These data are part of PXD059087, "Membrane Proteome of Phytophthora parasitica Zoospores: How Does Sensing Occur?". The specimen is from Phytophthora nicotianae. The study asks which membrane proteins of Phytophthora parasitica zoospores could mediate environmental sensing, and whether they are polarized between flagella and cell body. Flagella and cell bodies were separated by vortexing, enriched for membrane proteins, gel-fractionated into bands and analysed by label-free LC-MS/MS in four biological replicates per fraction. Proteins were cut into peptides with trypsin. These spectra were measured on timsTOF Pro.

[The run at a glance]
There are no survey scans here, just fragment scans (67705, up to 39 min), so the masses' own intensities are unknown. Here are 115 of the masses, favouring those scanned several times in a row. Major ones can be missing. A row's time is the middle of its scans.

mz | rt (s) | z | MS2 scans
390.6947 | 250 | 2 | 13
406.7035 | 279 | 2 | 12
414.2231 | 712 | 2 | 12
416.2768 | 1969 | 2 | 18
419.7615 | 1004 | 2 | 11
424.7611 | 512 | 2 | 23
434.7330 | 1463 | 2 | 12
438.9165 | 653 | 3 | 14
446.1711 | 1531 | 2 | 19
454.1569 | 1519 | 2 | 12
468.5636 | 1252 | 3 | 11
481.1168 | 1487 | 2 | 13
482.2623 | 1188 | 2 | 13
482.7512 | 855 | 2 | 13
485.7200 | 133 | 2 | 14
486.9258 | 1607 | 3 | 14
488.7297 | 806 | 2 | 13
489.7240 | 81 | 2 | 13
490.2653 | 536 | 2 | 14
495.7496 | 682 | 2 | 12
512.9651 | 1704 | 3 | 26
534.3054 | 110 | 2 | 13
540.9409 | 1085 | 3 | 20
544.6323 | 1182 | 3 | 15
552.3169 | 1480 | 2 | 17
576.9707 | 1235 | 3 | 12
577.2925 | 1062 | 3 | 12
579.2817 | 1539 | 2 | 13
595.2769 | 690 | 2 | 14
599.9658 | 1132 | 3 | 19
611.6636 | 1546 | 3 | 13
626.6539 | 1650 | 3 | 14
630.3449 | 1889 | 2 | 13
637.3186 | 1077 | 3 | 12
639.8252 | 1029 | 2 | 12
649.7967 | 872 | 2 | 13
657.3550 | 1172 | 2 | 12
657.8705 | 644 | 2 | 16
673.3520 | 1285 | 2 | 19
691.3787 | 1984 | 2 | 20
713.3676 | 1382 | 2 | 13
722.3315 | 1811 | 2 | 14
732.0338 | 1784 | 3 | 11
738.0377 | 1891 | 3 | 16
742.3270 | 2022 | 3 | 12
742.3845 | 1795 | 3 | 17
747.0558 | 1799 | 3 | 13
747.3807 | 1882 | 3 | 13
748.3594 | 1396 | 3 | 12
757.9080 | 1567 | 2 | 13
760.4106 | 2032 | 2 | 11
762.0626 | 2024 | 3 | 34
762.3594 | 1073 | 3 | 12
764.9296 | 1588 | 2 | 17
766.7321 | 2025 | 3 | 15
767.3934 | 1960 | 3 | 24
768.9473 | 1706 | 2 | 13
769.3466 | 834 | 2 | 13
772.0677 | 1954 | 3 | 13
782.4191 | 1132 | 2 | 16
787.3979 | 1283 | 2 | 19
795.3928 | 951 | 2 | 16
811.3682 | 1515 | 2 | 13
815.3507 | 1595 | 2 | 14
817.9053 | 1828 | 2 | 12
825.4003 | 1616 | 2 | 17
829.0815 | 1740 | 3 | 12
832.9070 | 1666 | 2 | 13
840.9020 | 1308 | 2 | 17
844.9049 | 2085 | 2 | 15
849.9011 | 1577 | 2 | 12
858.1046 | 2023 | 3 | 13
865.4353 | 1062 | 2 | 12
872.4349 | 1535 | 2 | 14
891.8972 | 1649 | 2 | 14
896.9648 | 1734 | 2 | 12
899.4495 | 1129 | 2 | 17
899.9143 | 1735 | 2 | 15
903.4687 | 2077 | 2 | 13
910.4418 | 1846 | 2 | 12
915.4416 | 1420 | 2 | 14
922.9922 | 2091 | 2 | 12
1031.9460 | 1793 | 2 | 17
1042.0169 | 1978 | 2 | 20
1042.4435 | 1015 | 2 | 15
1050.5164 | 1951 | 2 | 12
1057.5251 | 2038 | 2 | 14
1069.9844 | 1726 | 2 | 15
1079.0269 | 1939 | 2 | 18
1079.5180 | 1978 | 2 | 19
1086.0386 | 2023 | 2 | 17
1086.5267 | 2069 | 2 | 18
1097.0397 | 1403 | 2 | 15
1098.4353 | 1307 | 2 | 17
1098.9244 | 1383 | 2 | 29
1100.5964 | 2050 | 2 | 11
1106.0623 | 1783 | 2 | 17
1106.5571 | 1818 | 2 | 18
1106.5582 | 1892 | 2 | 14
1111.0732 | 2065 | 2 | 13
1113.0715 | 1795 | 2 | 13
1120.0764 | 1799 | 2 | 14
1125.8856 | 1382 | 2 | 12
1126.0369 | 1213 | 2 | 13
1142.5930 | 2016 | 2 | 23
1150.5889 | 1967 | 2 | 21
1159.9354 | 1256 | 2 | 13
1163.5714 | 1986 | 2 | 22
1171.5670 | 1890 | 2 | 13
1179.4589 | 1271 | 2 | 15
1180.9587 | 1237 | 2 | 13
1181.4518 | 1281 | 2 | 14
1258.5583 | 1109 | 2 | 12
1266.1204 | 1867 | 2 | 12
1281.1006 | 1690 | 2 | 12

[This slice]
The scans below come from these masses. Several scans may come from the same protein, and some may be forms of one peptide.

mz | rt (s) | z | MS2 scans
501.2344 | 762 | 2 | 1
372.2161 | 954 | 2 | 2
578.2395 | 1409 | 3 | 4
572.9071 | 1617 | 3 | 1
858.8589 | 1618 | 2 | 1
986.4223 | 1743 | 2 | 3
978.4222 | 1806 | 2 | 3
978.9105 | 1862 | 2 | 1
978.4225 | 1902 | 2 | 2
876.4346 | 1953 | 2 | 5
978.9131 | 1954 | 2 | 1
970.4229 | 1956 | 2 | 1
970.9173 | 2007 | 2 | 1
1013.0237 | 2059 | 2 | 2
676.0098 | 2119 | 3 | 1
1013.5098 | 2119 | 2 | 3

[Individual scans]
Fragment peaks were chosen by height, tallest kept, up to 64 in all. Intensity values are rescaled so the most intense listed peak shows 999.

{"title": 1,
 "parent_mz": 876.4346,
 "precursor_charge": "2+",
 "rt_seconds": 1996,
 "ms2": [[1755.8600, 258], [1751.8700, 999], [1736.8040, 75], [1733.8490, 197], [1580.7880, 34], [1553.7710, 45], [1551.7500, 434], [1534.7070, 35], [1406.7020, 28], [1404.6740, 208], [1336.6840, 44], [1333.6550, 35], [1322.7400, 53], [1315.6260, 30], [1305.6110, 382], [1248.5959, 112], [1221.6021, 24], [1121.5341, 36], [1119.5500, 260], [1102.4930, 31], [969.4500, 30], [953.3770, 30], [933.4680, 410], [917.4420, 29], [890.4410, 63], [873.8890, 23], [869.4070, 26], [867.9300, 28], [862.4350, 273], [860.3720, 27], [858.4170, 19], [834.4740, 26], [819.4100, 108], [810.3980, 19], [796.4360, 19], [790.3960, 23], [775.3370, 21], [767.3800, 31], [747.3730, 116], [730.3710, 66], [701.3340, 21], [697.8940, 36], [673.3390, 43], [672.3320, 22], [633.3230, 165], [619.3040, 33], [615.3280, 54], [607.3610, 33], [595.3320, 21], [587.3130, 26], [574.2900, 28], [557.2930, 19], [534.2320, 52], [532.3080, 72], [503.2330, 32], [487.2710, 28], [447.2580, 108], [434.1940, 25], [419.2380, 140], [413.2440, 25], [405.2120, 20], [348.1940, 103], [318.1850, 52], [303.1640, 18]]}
Leading candidate: SLFVGEWADNTITNGK, confident
Marked peaks: b3 = 348.1940, b4 = 447.2580, y5 = 532.3080, b6 = 633.3230, y7-NH3 = 730.3710, y14-H2O++ = 767.3800, b7 = 819.4100, y8 = 862.4350, precursor-NH3++ = 867.9300, b8 = 890.4410, y9 = 933.4680, b10-NH3 = 1102.4930, y10 = 1119.5500, y11 = 1248.5959, y12 = 1305.6110, b12-H2O = 1315.6260, b12 = 1333.6550, y13 = 1404.6740, y14-NH3 = 1534.7070, y14 = 1551.7500, precursor = 1751.8700

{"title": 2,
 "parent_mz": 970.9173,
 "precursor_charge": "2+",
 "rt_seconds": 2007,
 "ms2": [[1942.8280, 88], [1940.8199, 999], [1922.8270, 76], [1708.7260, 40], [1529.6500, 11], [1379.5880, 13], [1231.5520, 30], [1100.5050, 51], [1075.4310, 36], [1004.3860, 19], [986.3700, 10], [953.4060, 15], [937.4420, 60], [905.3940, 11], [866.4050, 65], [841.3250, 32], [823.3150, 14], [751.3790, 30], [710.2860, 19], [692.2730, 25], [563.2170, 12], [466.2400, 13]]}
Leading candidate: MTGEGSFMYAN[Deamidated]GDIFSGR, confident
Marked peaks: y4 = 466.2400, b6 = 563.2170, b7-H2O = 692.2730, b7 = 710.2860, y7 = 751.3790, b8-H2O = 823.3150, b8 = 841.3250, y8 = 866.4050, y17++ = 905.3940, y9 = 937.4420, b9-H2O = 986.3700, b9 = 1004.3860, b10 = 1075.4310, y10 = 1100.5050, y11 = 1231.5520, y16 = 1708.7260, precursor = 1940.8199

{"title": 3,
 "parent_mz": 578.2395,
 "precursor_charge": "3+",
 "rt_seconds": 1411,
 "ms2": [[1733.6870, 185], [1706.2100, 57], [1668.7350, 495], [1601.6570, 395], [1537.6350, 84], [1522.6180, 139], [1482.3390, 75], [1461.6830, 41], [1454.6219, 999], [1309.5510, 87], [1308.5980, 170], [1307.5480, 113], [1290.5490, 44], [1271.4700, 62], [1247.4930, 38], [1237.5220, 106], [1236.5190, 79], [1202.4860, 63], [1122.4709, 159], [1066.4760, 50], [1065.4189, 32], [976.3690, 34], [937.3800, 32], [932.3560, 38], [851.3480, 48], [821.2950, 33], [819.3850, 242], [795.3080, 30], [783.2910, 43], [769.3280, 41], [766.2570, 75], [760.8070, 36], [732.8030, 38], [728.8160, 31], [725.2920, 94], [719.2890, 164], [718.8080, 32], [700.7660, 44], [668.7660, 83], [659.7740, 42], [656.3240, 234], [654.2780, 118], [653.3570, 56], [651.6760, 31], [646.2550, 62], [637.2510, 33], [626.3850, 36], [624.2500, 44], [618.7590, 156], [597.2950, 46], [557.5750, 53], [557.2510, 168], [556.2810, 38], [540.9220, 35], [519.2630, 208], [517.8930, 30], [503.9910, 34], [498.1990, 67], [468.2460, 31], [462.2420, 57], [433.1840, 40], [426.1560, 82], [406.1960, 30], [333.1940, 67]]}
Leading candidate: no reliable match

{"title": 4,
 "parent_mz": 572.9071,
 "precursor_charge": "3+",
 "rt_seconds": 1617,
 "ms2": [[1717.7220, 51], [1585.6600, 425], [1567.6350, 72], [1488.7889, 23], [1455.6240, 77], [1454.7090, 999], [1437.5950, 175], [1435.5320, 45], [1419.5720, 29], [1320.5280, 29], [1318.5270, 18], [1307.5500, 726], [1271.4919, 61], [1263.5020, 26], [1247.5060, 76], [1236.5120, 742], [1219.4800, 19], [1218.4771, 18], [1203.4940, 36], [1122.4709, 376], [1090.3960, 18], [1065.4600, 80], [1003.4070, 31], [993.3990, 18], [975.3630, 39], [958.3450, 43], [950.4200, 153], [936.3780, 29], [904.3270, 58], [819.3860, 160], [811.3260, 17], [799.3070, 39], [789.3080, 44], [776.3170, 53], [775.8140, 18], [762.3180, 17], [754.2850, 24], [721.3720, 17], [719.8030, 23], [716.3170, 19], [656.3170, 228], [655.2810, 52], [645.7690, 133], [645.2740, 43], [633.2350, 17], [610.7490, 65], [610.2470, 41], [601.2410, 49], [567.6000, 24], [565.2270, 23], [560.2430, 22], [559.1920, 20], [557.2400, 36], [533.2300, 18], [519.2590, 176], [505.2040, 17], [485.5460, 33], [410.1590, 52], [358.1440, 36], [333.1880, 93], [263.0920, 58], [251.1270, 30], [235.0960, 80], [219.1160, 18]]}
Leading candidate: no peptide assigned

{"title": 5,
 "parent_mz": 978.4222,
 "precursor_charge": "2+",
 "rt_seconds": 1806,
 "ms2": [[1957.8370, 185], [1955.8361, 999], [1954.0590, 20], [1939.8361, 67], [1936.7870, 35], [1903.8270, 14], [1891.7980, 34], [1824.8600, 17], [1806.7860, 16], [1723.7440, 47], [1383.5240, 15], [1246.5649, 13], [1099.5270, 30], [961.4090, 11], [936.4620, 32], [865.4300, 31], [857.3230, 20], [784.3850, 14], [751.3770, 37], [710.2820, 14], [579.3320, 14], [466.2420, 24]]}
Relative to scan 2, the neutral mass is about 15.01 Da heavier. Shared peaks include scan 2's b7, y4 and y7. Moved by the same mass: scan 2's y11 to 1246.5649, y16 to 1723.7440.
Leading candidate: MTGEGSFM[Oxidation]YANGDIFSGR, fairly confident
Marked peaks: y4 = 466.2420, y5 = 579.3320, b7 = 710.2820, y7 = 751.3770, b8 = 857.3230, y8 = 865.4300, y9 = 936.4620, y10 = 1099.5270, y11 = 1246.5649, y16 = 1723.7440, y17-H2O = 1806.7860, precursor = 1955.8361

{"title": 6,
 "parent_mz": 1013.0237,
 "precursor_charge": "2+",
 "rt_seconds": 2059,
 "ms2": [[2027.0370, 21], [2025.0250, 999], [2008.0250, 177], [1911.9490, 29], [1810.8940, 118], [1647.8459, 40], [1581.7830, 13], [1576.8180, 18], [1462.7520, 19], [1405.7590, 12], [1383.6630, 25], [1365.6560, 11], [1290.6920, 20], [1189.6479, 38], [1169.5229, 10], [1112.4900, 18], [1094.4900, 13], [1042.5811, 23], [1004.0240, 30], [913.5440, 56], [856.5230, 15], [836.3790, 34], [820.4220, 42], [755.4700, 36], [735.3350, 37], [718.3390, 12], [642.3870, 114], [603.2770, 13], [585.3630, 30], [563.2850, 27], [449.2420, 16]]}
Leading candidate: ITYANGDTFEGTIGPDLLK, confident
Marked peaks: b4 = 449.2420, b5 = 563.2850, y5 = 585.3630, b6-NH3 = 603.2770, y6 = 642.3870, b7 = 735.3350, y7 = 755.4700, b8 = 836.3790, y8 = 856.5230, y9 = 913.5440, precursor-H2O++ = 1004.0240, y10 = 1042.5811, b10-H2O = 1094.4900, b10 = 1112.4900, b11 = 1169.5229, y11 = 1189.6479, y12 = 1290.6920, b13-H2O = 1365.6560, b13 = 1383.6630, y14 = 1462.7520, y15 = 1576.8180, y16 = 1647.8459, y17 = 1810.8940, y18 = 1911.9490, precursor = 2025.0250

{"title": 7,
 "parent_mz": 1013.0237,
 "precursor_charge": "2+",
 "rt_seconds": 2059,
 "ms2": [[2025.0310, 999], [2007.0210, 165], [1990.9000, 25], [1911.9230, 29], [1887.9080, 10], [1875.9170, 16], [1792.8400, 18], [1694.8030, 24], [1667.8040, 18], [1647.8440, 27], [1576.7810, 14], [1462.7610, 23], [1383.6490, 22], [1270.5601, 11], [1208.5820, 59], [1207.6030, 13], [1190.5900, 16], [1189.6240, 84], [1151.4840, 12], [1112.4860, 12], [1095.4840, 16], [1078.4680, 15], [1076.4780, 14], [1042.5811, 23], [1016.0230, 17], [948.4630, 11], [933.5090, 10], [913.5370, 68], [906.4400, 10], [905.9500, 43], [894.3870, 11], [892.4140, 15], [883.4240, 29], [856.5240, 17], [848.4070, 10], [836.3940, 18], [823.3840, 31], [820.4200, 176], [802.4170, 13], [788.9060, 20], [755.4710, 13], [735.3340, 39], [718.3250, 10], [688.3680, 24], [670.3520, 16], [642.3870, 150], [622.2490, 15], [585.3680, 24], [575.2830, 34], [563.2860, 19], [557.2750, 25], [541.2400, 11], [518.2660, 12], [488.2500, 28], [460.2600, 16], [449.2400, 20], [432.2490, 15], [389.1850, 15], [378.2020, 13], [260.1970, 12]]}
The same precursor as scan 6 and at about the same time. Shared peaks include scan 6's y7, y8, y9, y10, y11, y14, y16 and y18.
Leading candidate: ITYANGDTFEGTIGPDLLK, confident
Marked peaks: y2 = 260.1970, b3 = 378.2020, b4 = 449.2400, b5 = 563.2860, y5 = 585.3680, y6 = 642.3870, b7 = 735.3340, y7 = 755.4710, y15++ = 788.9060, b8 = 836.3940, y8 = 856.5240, y17++ = 905.9500, y9 = 913.5370, y10 = 1042.5811, b10-NH3 = 1095.4840, b10 = 1112.4860, b11-H2O = 1151.4840, y11 = 1189.6240, b12 = 1270.5601, b13 = 1383.6490, y14 = 1462.7610, y15 = 1576.7810, y16 = 1647.8440, y17-H2O = 1792.8400, y18 = 1911.9230, precursor = 2025.0310

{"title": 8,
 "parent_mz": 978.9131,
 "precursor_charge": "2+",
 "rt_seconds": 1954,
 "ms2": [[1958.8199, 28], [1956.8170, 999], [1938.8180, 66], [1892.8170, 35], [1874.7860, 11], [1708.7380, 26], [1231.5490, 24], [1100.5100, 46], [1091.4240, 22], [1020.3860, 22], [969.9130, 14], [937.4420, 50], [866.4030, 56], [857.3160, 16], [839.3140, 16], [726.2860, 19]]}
Relative to scan 5, the neutral mass is about 0.98 Da heavier. The peaks in common include scan 5's b8. Moved by the same mass: scan 5's y8 to 866.4030, y9 to 937.4420, y10 to 1100.5100.
Leading candidate: M[Oxidation]TGEGSFMYAN[Deamidated]GDIFSGR, leaning
Marked peaks: b7 = 726.2860, b8-H2O = 839.3140, b8 = 857.3160, y8 = 866.4030, y9 = 937.4420, precursor-H2O++ = 969.9130, b9 = 1020.3860, b10 = 1091.4240, y10 = 1100.5100, y11 = 1231.5490, y16 = 1708.7380, precursor = 1956.8170

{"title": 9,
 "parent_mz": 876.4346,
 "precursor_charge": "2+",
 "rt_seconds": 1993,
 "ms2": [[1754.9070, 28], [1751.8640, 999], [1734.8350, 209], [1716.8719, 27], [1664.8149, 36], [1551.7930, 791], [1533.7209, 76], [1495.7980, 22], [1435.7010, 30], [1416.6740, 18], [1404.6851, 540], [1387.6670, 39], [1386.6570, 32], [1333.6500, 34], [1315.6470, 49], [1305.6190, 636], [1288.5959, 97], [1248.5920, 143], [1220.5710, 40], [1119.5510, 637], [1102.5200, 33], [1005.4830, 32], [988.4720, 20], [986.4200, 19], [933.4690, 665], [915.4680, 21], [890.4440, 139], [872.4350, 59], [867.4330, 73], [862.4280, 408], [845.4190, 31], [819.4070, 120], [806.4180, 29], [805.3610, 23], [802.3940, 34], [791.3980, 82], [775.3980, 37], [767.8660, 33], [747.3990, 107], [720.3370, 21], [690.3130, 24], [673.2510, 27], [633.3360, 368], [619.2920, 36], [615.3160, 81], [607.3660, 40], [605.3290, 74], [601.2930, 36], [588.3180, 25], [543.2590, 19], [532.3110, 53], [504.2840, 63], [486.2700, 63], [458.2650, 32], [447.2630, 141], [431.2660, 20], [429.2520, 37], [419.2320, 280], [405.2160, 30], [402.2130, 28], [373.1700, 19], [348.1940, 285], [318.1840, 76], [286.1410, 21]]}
The same precursor as scan 1 and at about the same time. Recurring here: that scan's b12, y5, y8, y9, y10, y11, y12 and y13.
Leading candidate: SLFVGEWADNTITNGK, confident
Marked peaks: internal VGE = 286.1410, y3 = 318.1840, b3 = 348.1940, y4 = 419.2320, b4-H2O = 429.2520, b4 = 447.2630, b5-H2O = 486.2700, b5 = 504.2840, y5 = 532.3110, a6 = 605.3290, b6-H2O = 615.3160, b6 = 633.3360, y7 = 747.3990, y14-NH3++ = 767.8660, b7 = 819.4070, y8 = 862.4280, precursor-H2O++ = 867.4330, b8-H2O = 872.4350, b8 = 890.4440, y9-H2O = 915.4680, y9 = 933.4690, b9 = 1005.4830, y10-NH3 = 1102.5200, y10 = 1119.5510, b11 = 1220.5710, y11 = 1248.5920, y12-NH3 = 1288.5959, y12 = 1305.6190, b12-H2O = 1315.6470, b12 = 1333.6500, y13-H2O = 1386.6570, y13-NH3 = 1387.6670, y13 = 1404.6851, b13-H2O = 1416.6740, precursor = 1751.8640

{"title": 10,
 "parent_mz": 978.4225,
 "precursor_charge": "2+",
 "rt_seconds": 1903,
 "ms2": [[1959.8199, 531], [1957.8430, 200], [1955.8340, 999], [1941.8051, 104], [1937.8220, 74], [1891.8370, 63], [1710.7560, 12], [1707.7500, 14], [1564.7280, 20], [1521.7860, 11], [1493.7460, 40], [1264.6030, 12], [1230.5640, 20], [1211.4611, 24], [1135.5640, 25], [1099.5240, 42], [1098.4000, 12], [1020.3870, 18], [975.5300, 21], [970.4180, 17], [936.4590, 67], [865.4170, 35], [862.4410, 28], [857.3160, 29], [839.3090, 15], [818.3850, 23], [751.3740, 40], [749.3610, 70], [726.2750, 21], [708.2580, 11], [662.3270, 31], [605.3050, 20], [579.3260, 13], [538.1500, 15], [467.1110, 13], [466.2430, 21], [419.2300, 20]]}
Same precursor as scan 5, but 2 min later. A modification may sit on another residue here, which would move the fragments between the two sites. The peaks in common include scan 5's b8, y4, y5, y7, y8, y9 and y10.
Leading candidate: M[Oxidation]TGEGSFMYANGDIFSGR, fairly confident
Marked peaks: y4 = 466.2430, y5 = 579.3260, b7-H2O = 708.2580, b7 = 726.2750, y7 = 751.3740, b8-H2O = 839.3090, b8 = 857.3160, y8 = 865.4170, y9 = 936.4590, b9 = 1020.3870, y10 = 1099.5240, y11 = 1230.5640, y16 = 1707.7500, precursor = 1955.8340

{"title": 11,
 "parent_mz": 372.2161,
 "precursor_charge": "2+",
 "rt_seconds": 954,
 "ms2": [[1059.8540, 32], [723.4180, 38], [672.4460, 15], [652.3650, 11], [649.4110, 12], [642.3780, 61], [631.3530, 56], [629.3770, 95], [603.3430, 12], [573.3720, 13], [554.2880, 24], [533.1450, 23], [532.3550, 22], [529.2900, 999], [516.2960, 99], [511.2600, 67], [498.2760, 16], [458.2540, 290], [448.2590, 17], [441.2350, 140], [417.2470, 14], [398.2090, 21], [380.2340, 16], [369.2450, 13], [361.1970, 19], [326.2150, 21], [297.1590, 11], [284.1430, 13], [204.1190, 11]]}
Leading candidate: unknown

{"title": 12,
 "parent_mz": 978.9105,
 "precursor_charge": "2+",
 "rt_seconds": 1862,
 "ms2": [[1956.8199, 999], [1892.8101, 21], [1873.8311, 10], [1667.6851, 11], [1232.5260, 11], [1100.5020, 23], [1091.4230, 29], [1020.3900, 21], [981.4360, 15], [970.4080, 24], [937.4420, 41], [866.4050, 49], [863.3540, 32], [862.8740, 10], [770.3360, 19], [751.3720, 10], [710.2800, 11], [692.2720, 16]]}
Relative to scan 10, the neutral mass is about 0.98 Da heavier. Recurring here: that scan's b9 and y7. Moved by the same mass: that scan's y8 to 866.4050, y9 to 937.4420, y10 to 1100.5020.
Leading candidate: MTGEGSFM[Oxidation]YAN[Deamidated]GDIFSGR, fairly confident
Marked peaks: b7-H2O = 692.2720, b7 = 710.2800, y7 = 751.3720, y16++ = 862.8740, y8 = 866.4050, y9 = 937.4420, precursor-NH3++ = 970.4080, b9 = 1020.3900, b10 = 1091.4230, y10 = 1100.5020, y15 = 1667.6851, precursor = 1956.8199

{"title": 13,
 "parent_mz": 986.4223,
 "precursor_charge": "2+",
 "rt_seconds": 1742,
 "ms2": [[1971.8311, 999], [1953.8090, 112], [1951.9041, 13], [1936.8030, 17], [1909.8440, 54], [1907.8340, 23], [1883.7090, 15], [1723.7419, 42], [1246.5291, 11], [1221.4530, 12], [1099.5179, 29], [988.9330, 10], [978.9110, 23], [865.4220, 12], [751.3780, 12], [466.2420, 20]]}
Compared with scan 10, this peptide measures about 16.00 Da heavier. Recurring here: that scan's y4, y7, y8 and y10. Moved by the same mass: that scan's y16 to 1723.7419.
Leading candidate: M[Oxidation]TGEGSFM[Oxidation]YANGDIFSGR, fairly confident
Marked peaks: y4 = 466.2420, y7 = 751.3780, y8 = 865.4220, y10 = 1099.5179, b11 = 1221.4530, y11 = 1246.5291, y16 = 1723.7419, precursor = 1971.8311

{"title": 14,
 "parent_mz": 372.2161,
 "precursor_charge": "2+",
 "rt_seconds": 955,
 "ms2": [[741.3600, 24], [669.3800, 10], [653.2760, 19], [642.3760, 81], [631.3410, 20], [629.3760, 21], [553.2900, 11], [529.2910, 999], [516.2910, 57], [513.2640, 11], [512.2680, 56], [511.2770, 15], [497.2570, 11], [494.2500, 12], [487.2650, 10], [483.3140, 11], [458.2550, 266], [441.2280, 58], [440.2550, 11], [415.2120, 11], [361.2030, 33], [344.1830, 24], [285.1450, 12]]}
Leading candidate: none found

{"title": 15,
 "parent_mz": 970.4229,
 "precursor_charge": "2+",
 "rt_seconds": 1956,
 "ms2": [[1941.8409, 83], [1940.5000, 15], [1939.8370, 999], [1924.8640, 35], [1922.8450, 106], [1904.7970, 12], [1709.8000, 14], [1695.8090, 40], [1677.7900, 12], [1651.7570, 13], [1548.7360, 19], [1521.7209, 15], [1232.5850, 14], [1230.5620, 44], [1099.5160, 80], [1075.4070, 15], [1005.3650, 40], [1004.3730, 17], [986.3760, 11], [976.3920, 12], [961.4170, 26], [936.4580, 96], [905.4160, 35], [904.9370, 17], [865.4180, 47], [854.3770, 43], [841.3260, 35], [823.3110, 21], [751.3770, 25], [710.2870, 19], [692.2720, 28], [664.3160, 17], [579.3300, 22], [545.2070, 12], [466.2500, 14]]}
Compared with scan 2, this peptide measures about 0.99 Da lighter. The peaks in common include that scan's b7, b8, b9, b10, y4 and y7. Moved by the same mass: scan 2's y8 to 865.4180, y9 to 936.4580, y10 to 1099.5160, y11 to 1230.5620.
Leading candidate: MTGEGSFMYANGDIFSGR, fairly confident
Marked peaks: y4 = 466.2500, b6-H2O = 545.2070, y5 = 579.3300, b7-H2O = 692.2720, b7 = 710.2870, y7 = 751.3770, b8-H2O = 823.3110, b8 = 841.3260, y16++ = 854.3770, y8 = 865.4180, y9 = 936.4580, precursor-H2O++ = 961.4170, a9 = 976.3920, b9-H2O = 986.3760, b9 = 1004.3730, b10 = 1075.4070, y10 = 1099.5160, y11 = 1230.5620, precursor = 1939.8370

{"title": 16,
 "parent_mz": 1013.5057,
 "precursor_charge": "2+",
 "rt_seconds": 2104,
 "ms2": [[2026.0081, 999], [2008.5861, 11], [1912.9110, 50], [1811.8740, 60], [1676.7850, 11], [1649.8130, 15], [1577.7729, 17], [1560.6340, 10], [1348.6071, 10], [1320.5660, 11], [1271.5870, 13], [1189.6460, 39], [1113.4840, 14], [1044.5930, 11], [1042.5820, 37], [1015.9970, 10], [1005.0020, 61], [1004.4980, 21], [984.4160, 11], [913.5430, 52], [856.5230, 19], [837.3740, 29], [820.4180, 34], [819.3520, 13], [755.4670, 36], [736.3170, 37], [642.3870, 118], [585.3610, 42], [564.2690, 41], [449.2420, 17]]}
Compared with scan 6, the neutral mass is about 0.96 Da heavier. Recurring here: that scan's b4, y5, y6, y7, y8, y9, y10 and y11. Moved by the same mass: that scan's y15 to 1577.7729, y17 to 1811.8740, y18 to 1912.9110.
Leading candidate: ITYAN[Deamidated]GDTFEGTIGPDLLK, confident
Marked peaks: b4 = 449.2420, b5 = 564.2690, y5 = 585.3610, y6 = 642.3870, b7 = 736.3170, y7 = 755.4670, b8-H2O = 819.3520, b8 = 837.3740, y8 = 856.5230, y9 = 913.5430, b9 = 984.4160, precursor-H2O++ = 1004.4980, precursor-NH3++ = 1005.0020, y10 = 1042.5820, b10 = 1113.4840, y11 = 1189.6460, y15 = 1577.7729, y17 = 1811.8740, y18 = 1912.9110, precursor = 2026.0081

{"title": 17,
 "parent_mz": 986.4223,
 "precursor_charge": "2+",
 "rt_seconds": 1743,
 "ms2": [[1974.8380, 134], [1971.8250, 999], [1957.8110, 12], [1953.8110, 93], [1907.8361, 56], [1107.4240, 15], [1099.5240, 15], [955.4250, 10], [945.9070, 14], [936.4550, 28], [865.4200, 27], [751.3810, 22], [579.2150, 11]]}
The same precursor as scan 13 and at about the same time. The peaks in common include scan 13's y7, y8 and y10.
Leading candidate: M[Oxidation]TGEGSFM[Oxidation]YANGDIFSGR, fairly confident
Marked peaks: b6 = 579.2150, y7 = 751.3810, y8 = 865.4200, y9 = 936.4550, y10 = 1099.5240, b10 = 1107.4240, precursor = 1971.8250

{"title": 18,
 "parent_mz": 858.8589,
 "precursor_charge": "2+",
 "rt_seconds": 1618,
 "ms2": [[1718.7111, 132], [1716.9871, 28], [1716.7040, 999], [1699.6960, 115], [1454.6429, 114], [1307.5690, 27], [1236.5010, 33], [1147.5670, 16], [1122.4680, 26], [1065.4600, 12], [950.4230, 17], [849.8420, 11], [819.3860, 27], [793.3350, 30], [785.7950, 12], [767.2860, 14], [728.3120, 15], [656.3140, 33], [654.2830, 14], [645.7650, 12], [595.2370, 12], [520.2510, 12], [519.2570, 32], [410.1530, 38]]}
Leading candidate: unknown

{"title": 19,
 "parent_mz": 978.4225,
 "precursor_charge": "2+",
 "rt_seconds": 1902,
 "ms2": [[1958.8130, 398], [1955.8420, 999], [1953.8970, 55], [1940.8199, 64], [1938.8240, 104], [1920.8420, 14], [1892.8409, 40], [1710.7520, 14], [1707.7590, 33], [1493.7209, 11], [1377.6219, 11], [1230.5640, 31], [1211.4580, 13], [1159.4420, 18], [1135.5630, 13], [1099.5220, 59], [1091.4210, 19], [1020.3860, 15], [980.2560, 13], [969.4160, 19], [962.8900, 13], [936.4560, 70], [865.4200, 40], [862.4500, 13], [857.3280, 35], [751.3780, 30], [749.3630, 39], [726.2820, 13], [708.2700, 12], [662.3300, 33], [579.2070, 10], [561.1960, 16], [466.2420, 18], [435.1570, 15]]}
The same precursor as scan 10 and at about the same time. The peaks in common include that scan's b9, y4, y7, y8, y9, y10, y11 and y16.
Leading candidate: M[Oxidation]TGEGSFMYANGDIFSGR, confident
Marked peaks: b4 = 435.1570, y4 = 466.2420, b6-H2O = 561.1960, b6 = 579.2070, b7-H2O = 708.2700, b7 = 726.2820, y7 = 751.3780, b8 = 857.3280, y8 = 865.4200, y9 = 936.4560, precursor-H2O++ = 969.4160, b9 = 1020.3860, b10 = 1091.4210, y10 = 1099.5220, y11 = 1230.5640, y12 = 1377.6219, y16 = 1707.7590, precursor = 1955.8420

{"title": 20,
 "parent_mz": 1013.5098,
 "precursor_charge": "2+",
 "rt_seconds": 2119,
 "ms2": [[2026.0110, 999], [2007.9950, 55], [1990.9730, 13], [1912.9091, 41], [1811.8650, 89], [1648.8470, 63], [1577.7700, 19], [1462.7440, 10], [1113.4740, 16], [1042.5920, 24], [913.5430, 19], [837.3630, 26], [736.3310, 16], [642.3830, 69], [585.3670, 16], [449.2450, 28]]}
Same precursor as scan 16 and at about the same time. Recurring here: scan 16's b10, y5, y6, y9, y10, y15, y17 and y18.
Leading candidate: ITYAN[Deamidated]GDTFEGTIGPDLLK, confident
Marked peaks: b4 = 449.2450, y5 = 585.3670, y6 = 642.3830, b8 = 837.3630, y9 = 913.5430, y10 = 1042.5920, b10 = 1113.4740, y14 = 1462.7440, y15 = 1577.7700, y17 = 1811.8650, y18 = 1912.9091, precursor = 2026.0110

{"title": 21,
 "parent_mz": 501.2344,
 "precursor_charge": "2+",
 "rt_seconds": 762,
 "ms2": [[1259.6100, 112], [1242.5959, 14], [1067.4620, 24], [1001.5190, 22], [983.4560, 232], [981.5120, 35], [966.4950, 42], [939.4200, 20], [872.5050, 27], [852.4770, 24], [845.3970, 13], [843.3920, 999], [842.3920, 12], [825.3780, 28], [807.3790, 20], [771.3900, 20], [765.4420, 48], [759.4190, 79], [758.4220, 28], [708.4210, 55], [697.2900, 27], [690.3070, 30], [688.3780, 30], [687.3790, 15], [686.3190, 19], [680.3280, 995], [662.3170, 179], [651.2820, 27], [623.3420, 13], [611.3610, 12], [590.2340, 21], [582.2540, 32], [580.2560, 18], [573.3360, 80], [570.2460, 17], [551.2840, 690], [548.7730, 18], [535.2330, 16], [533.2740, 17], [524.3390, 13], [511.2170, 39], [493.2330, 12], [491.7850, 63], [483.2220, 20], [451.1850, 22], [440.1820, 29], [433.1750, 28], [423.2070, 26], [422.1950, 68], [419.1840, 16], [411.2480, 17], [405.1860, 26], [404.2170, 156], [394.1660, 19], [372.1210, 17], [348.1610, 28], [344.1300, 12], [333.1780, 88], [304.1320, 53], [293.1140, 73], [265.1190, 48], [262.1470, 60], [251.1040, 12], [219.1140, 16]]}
Leading candidate: GTYEFAADK, confident
Marked peaks: internal FA = 219.1140, internal TY = 265.1190, internal YE = 293.1140, b3-H2O = 304.1320, y3 = 333.1780, y4 = 404.2170, y7++ = 422.1950, b4-H2O = 433.1750, internal YEF = 440.1820, b4 = 451.1850, internal YEFA = 511.2170, y5-H2O = 533.2740, y5 = 551.2840, b6-H2O = 651.2820, y6-H2O = 662.3170, y6 = 680.3280, y7-H2O = 825.3780, y7 = 843.3920

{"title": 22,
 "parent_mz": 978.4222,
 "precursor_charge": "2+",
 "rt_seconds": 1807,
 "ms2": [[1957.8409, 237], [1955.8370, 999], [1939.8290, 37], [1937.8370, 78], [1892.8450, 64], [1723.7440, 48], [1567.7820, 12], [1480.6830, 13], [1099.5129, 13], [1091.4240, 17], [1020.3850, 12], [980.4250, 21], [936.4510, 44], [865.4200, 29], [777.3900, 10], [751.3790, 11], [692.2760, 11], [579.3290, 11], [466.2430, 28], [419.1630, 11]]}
The same precursor as scan 5 and at about the same time. Shared peaks include that scan's y4, y5, y7, y8, y9, y10 and y16.
Leading candidate: MTGEGSFM[Oxidation]YANGDIFSGR, fairly confident
Marked peaks: b4 = 419.1630, y4 = 466.2430, y5 = 579.3290, b7-H2O = 692.2760, y7 = 751.3790, y8 = 865.4200, y9 = 936.4510, b9 = 1020.3850, b10 = 1091.4240, y10 = 1099.5129, y16 = 1723.7440, precursor = 1955.8370

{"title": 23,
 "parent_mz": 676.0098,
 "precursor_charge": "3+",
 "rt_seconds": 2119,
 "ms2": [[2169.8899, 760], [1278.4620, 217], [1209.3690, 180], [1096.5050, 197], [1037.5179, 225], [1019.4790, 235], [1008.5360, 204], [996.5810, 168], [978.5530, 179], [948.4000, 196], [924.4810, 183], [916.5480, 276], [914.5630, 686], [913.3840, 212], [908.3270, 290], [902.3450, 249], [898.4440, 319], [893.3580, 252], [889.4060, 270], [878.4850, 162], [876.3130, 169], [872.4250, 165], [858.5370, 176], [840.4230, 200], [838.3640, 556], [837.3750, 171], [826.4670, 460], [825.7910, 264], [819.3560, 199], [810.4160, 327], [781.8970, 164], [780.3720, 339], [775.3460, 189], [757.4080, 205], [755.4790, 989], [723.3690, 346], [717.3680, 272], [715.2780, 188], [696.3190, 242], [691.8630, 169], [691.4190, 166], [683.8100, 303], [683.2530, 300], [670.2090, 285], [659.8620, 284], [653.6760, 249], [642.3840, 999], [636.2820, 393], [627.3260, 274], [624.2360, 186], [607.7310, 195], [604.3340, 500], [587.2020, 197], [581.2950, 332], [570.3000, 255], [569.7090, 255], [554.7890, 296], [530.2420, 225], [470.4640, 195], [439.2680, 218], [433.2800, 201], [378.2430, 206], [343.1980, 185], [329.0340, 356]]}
Leading candidate: ITYAN[Deamidated]GDTFEGTIGPDLLK, doubtful
Marked peaks: y7++ = 378.2430, y6 = 642.3840, y14-NH3++ = 723.3690, y7 = 755.4790, y15-H2O++ = 780.3720, b8-H2O = 819.3560, b8 = 837.3750

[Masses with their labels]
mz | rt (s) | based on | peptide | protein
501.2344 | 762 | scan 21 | GTYEFAADK | Peptidyl-tRNA hydrolase (A0A0W8BZN4)
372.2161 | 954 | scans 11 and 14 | unassigned | -
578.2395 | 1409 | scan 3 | unassigned | -
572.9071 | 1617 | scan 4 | unassigned | -
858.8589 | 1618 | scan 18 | unassigned | -
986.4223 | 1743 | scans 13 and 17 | M[Oxidation]TGEGSFM[Oxidation]YANGDIFSGR | Peptidyl-tRNA hydrolase (A0A0W8BZN4)
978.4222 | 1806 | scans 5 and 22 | MTGEGSFM[Oxidation]YANGDIFSGR | Peptidyl-tRNA hydrolase (A0A0W8BZN4)
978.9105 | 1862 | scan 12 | MTGEGSFM[Oxidation]YAN[Deamidated]GDIFSGR | Peptidyl-tRNA hydrolase (A0A0W8BZN4)
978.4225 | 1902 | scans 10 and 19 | M[Oxidation]TGEGSFMYANGDIFSGR | Peptidyl-tRNA hydrolase (A0A0W8BZN4)
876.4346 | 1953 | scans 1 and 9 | SLFVGEWADNTITNGK | Peptidyl-tRNA hydrolase (A0A0W8BZN4)
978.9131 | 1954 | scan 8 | M[Oxidation]TGEGSFMYAN[Deamidated]GDIFSGR (uncertain) | Peptidyl-tRNA hydrolase (A0A0W8BZN4), if the peptide is right
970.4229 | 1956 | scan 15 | MTGEGSFMYANGDIFSGR | Peptidyl-tRNA hydrolase (A0A0W8BZN4)
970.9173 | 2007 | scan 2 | MTGEGSFMYAN[Deamidated]GDIFSGR | Peptidyl-tRNA hydrolase (A0A0W8BZN4)
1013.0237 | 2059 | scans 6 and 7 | ITYANGDTFEGTIGPDLLK | Peptidyl-tRNA hydrolase (A0A0W8BZN4)
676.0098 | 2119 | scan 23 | ITYAN[Deamidated]GDTFEGTIGPDLLK (only a guess) | Peptidyl-tRNA hydrolase (A0A0W8BZN4), if the peptide is right
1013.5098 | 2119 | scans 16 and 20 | ITYAN[Deamidated]GDTFEGTIGPDLLK | Peptidyl-tRNA hydrolase (A0A0W8BZN4)

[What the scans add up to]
- Scans 1, 2, 5, 6, 7, 9, 10, 12, 13, 15, 16, 17, 19, 20, 21 and 22: 4 peptides of Peptidyl-tRNA hydrolase (AM587_10013152, A0A0W8BZN4). These scans cover residues 602-620, 675-692 and 702-726 of its 789 residues. Scans 8 and 23 may belong here too.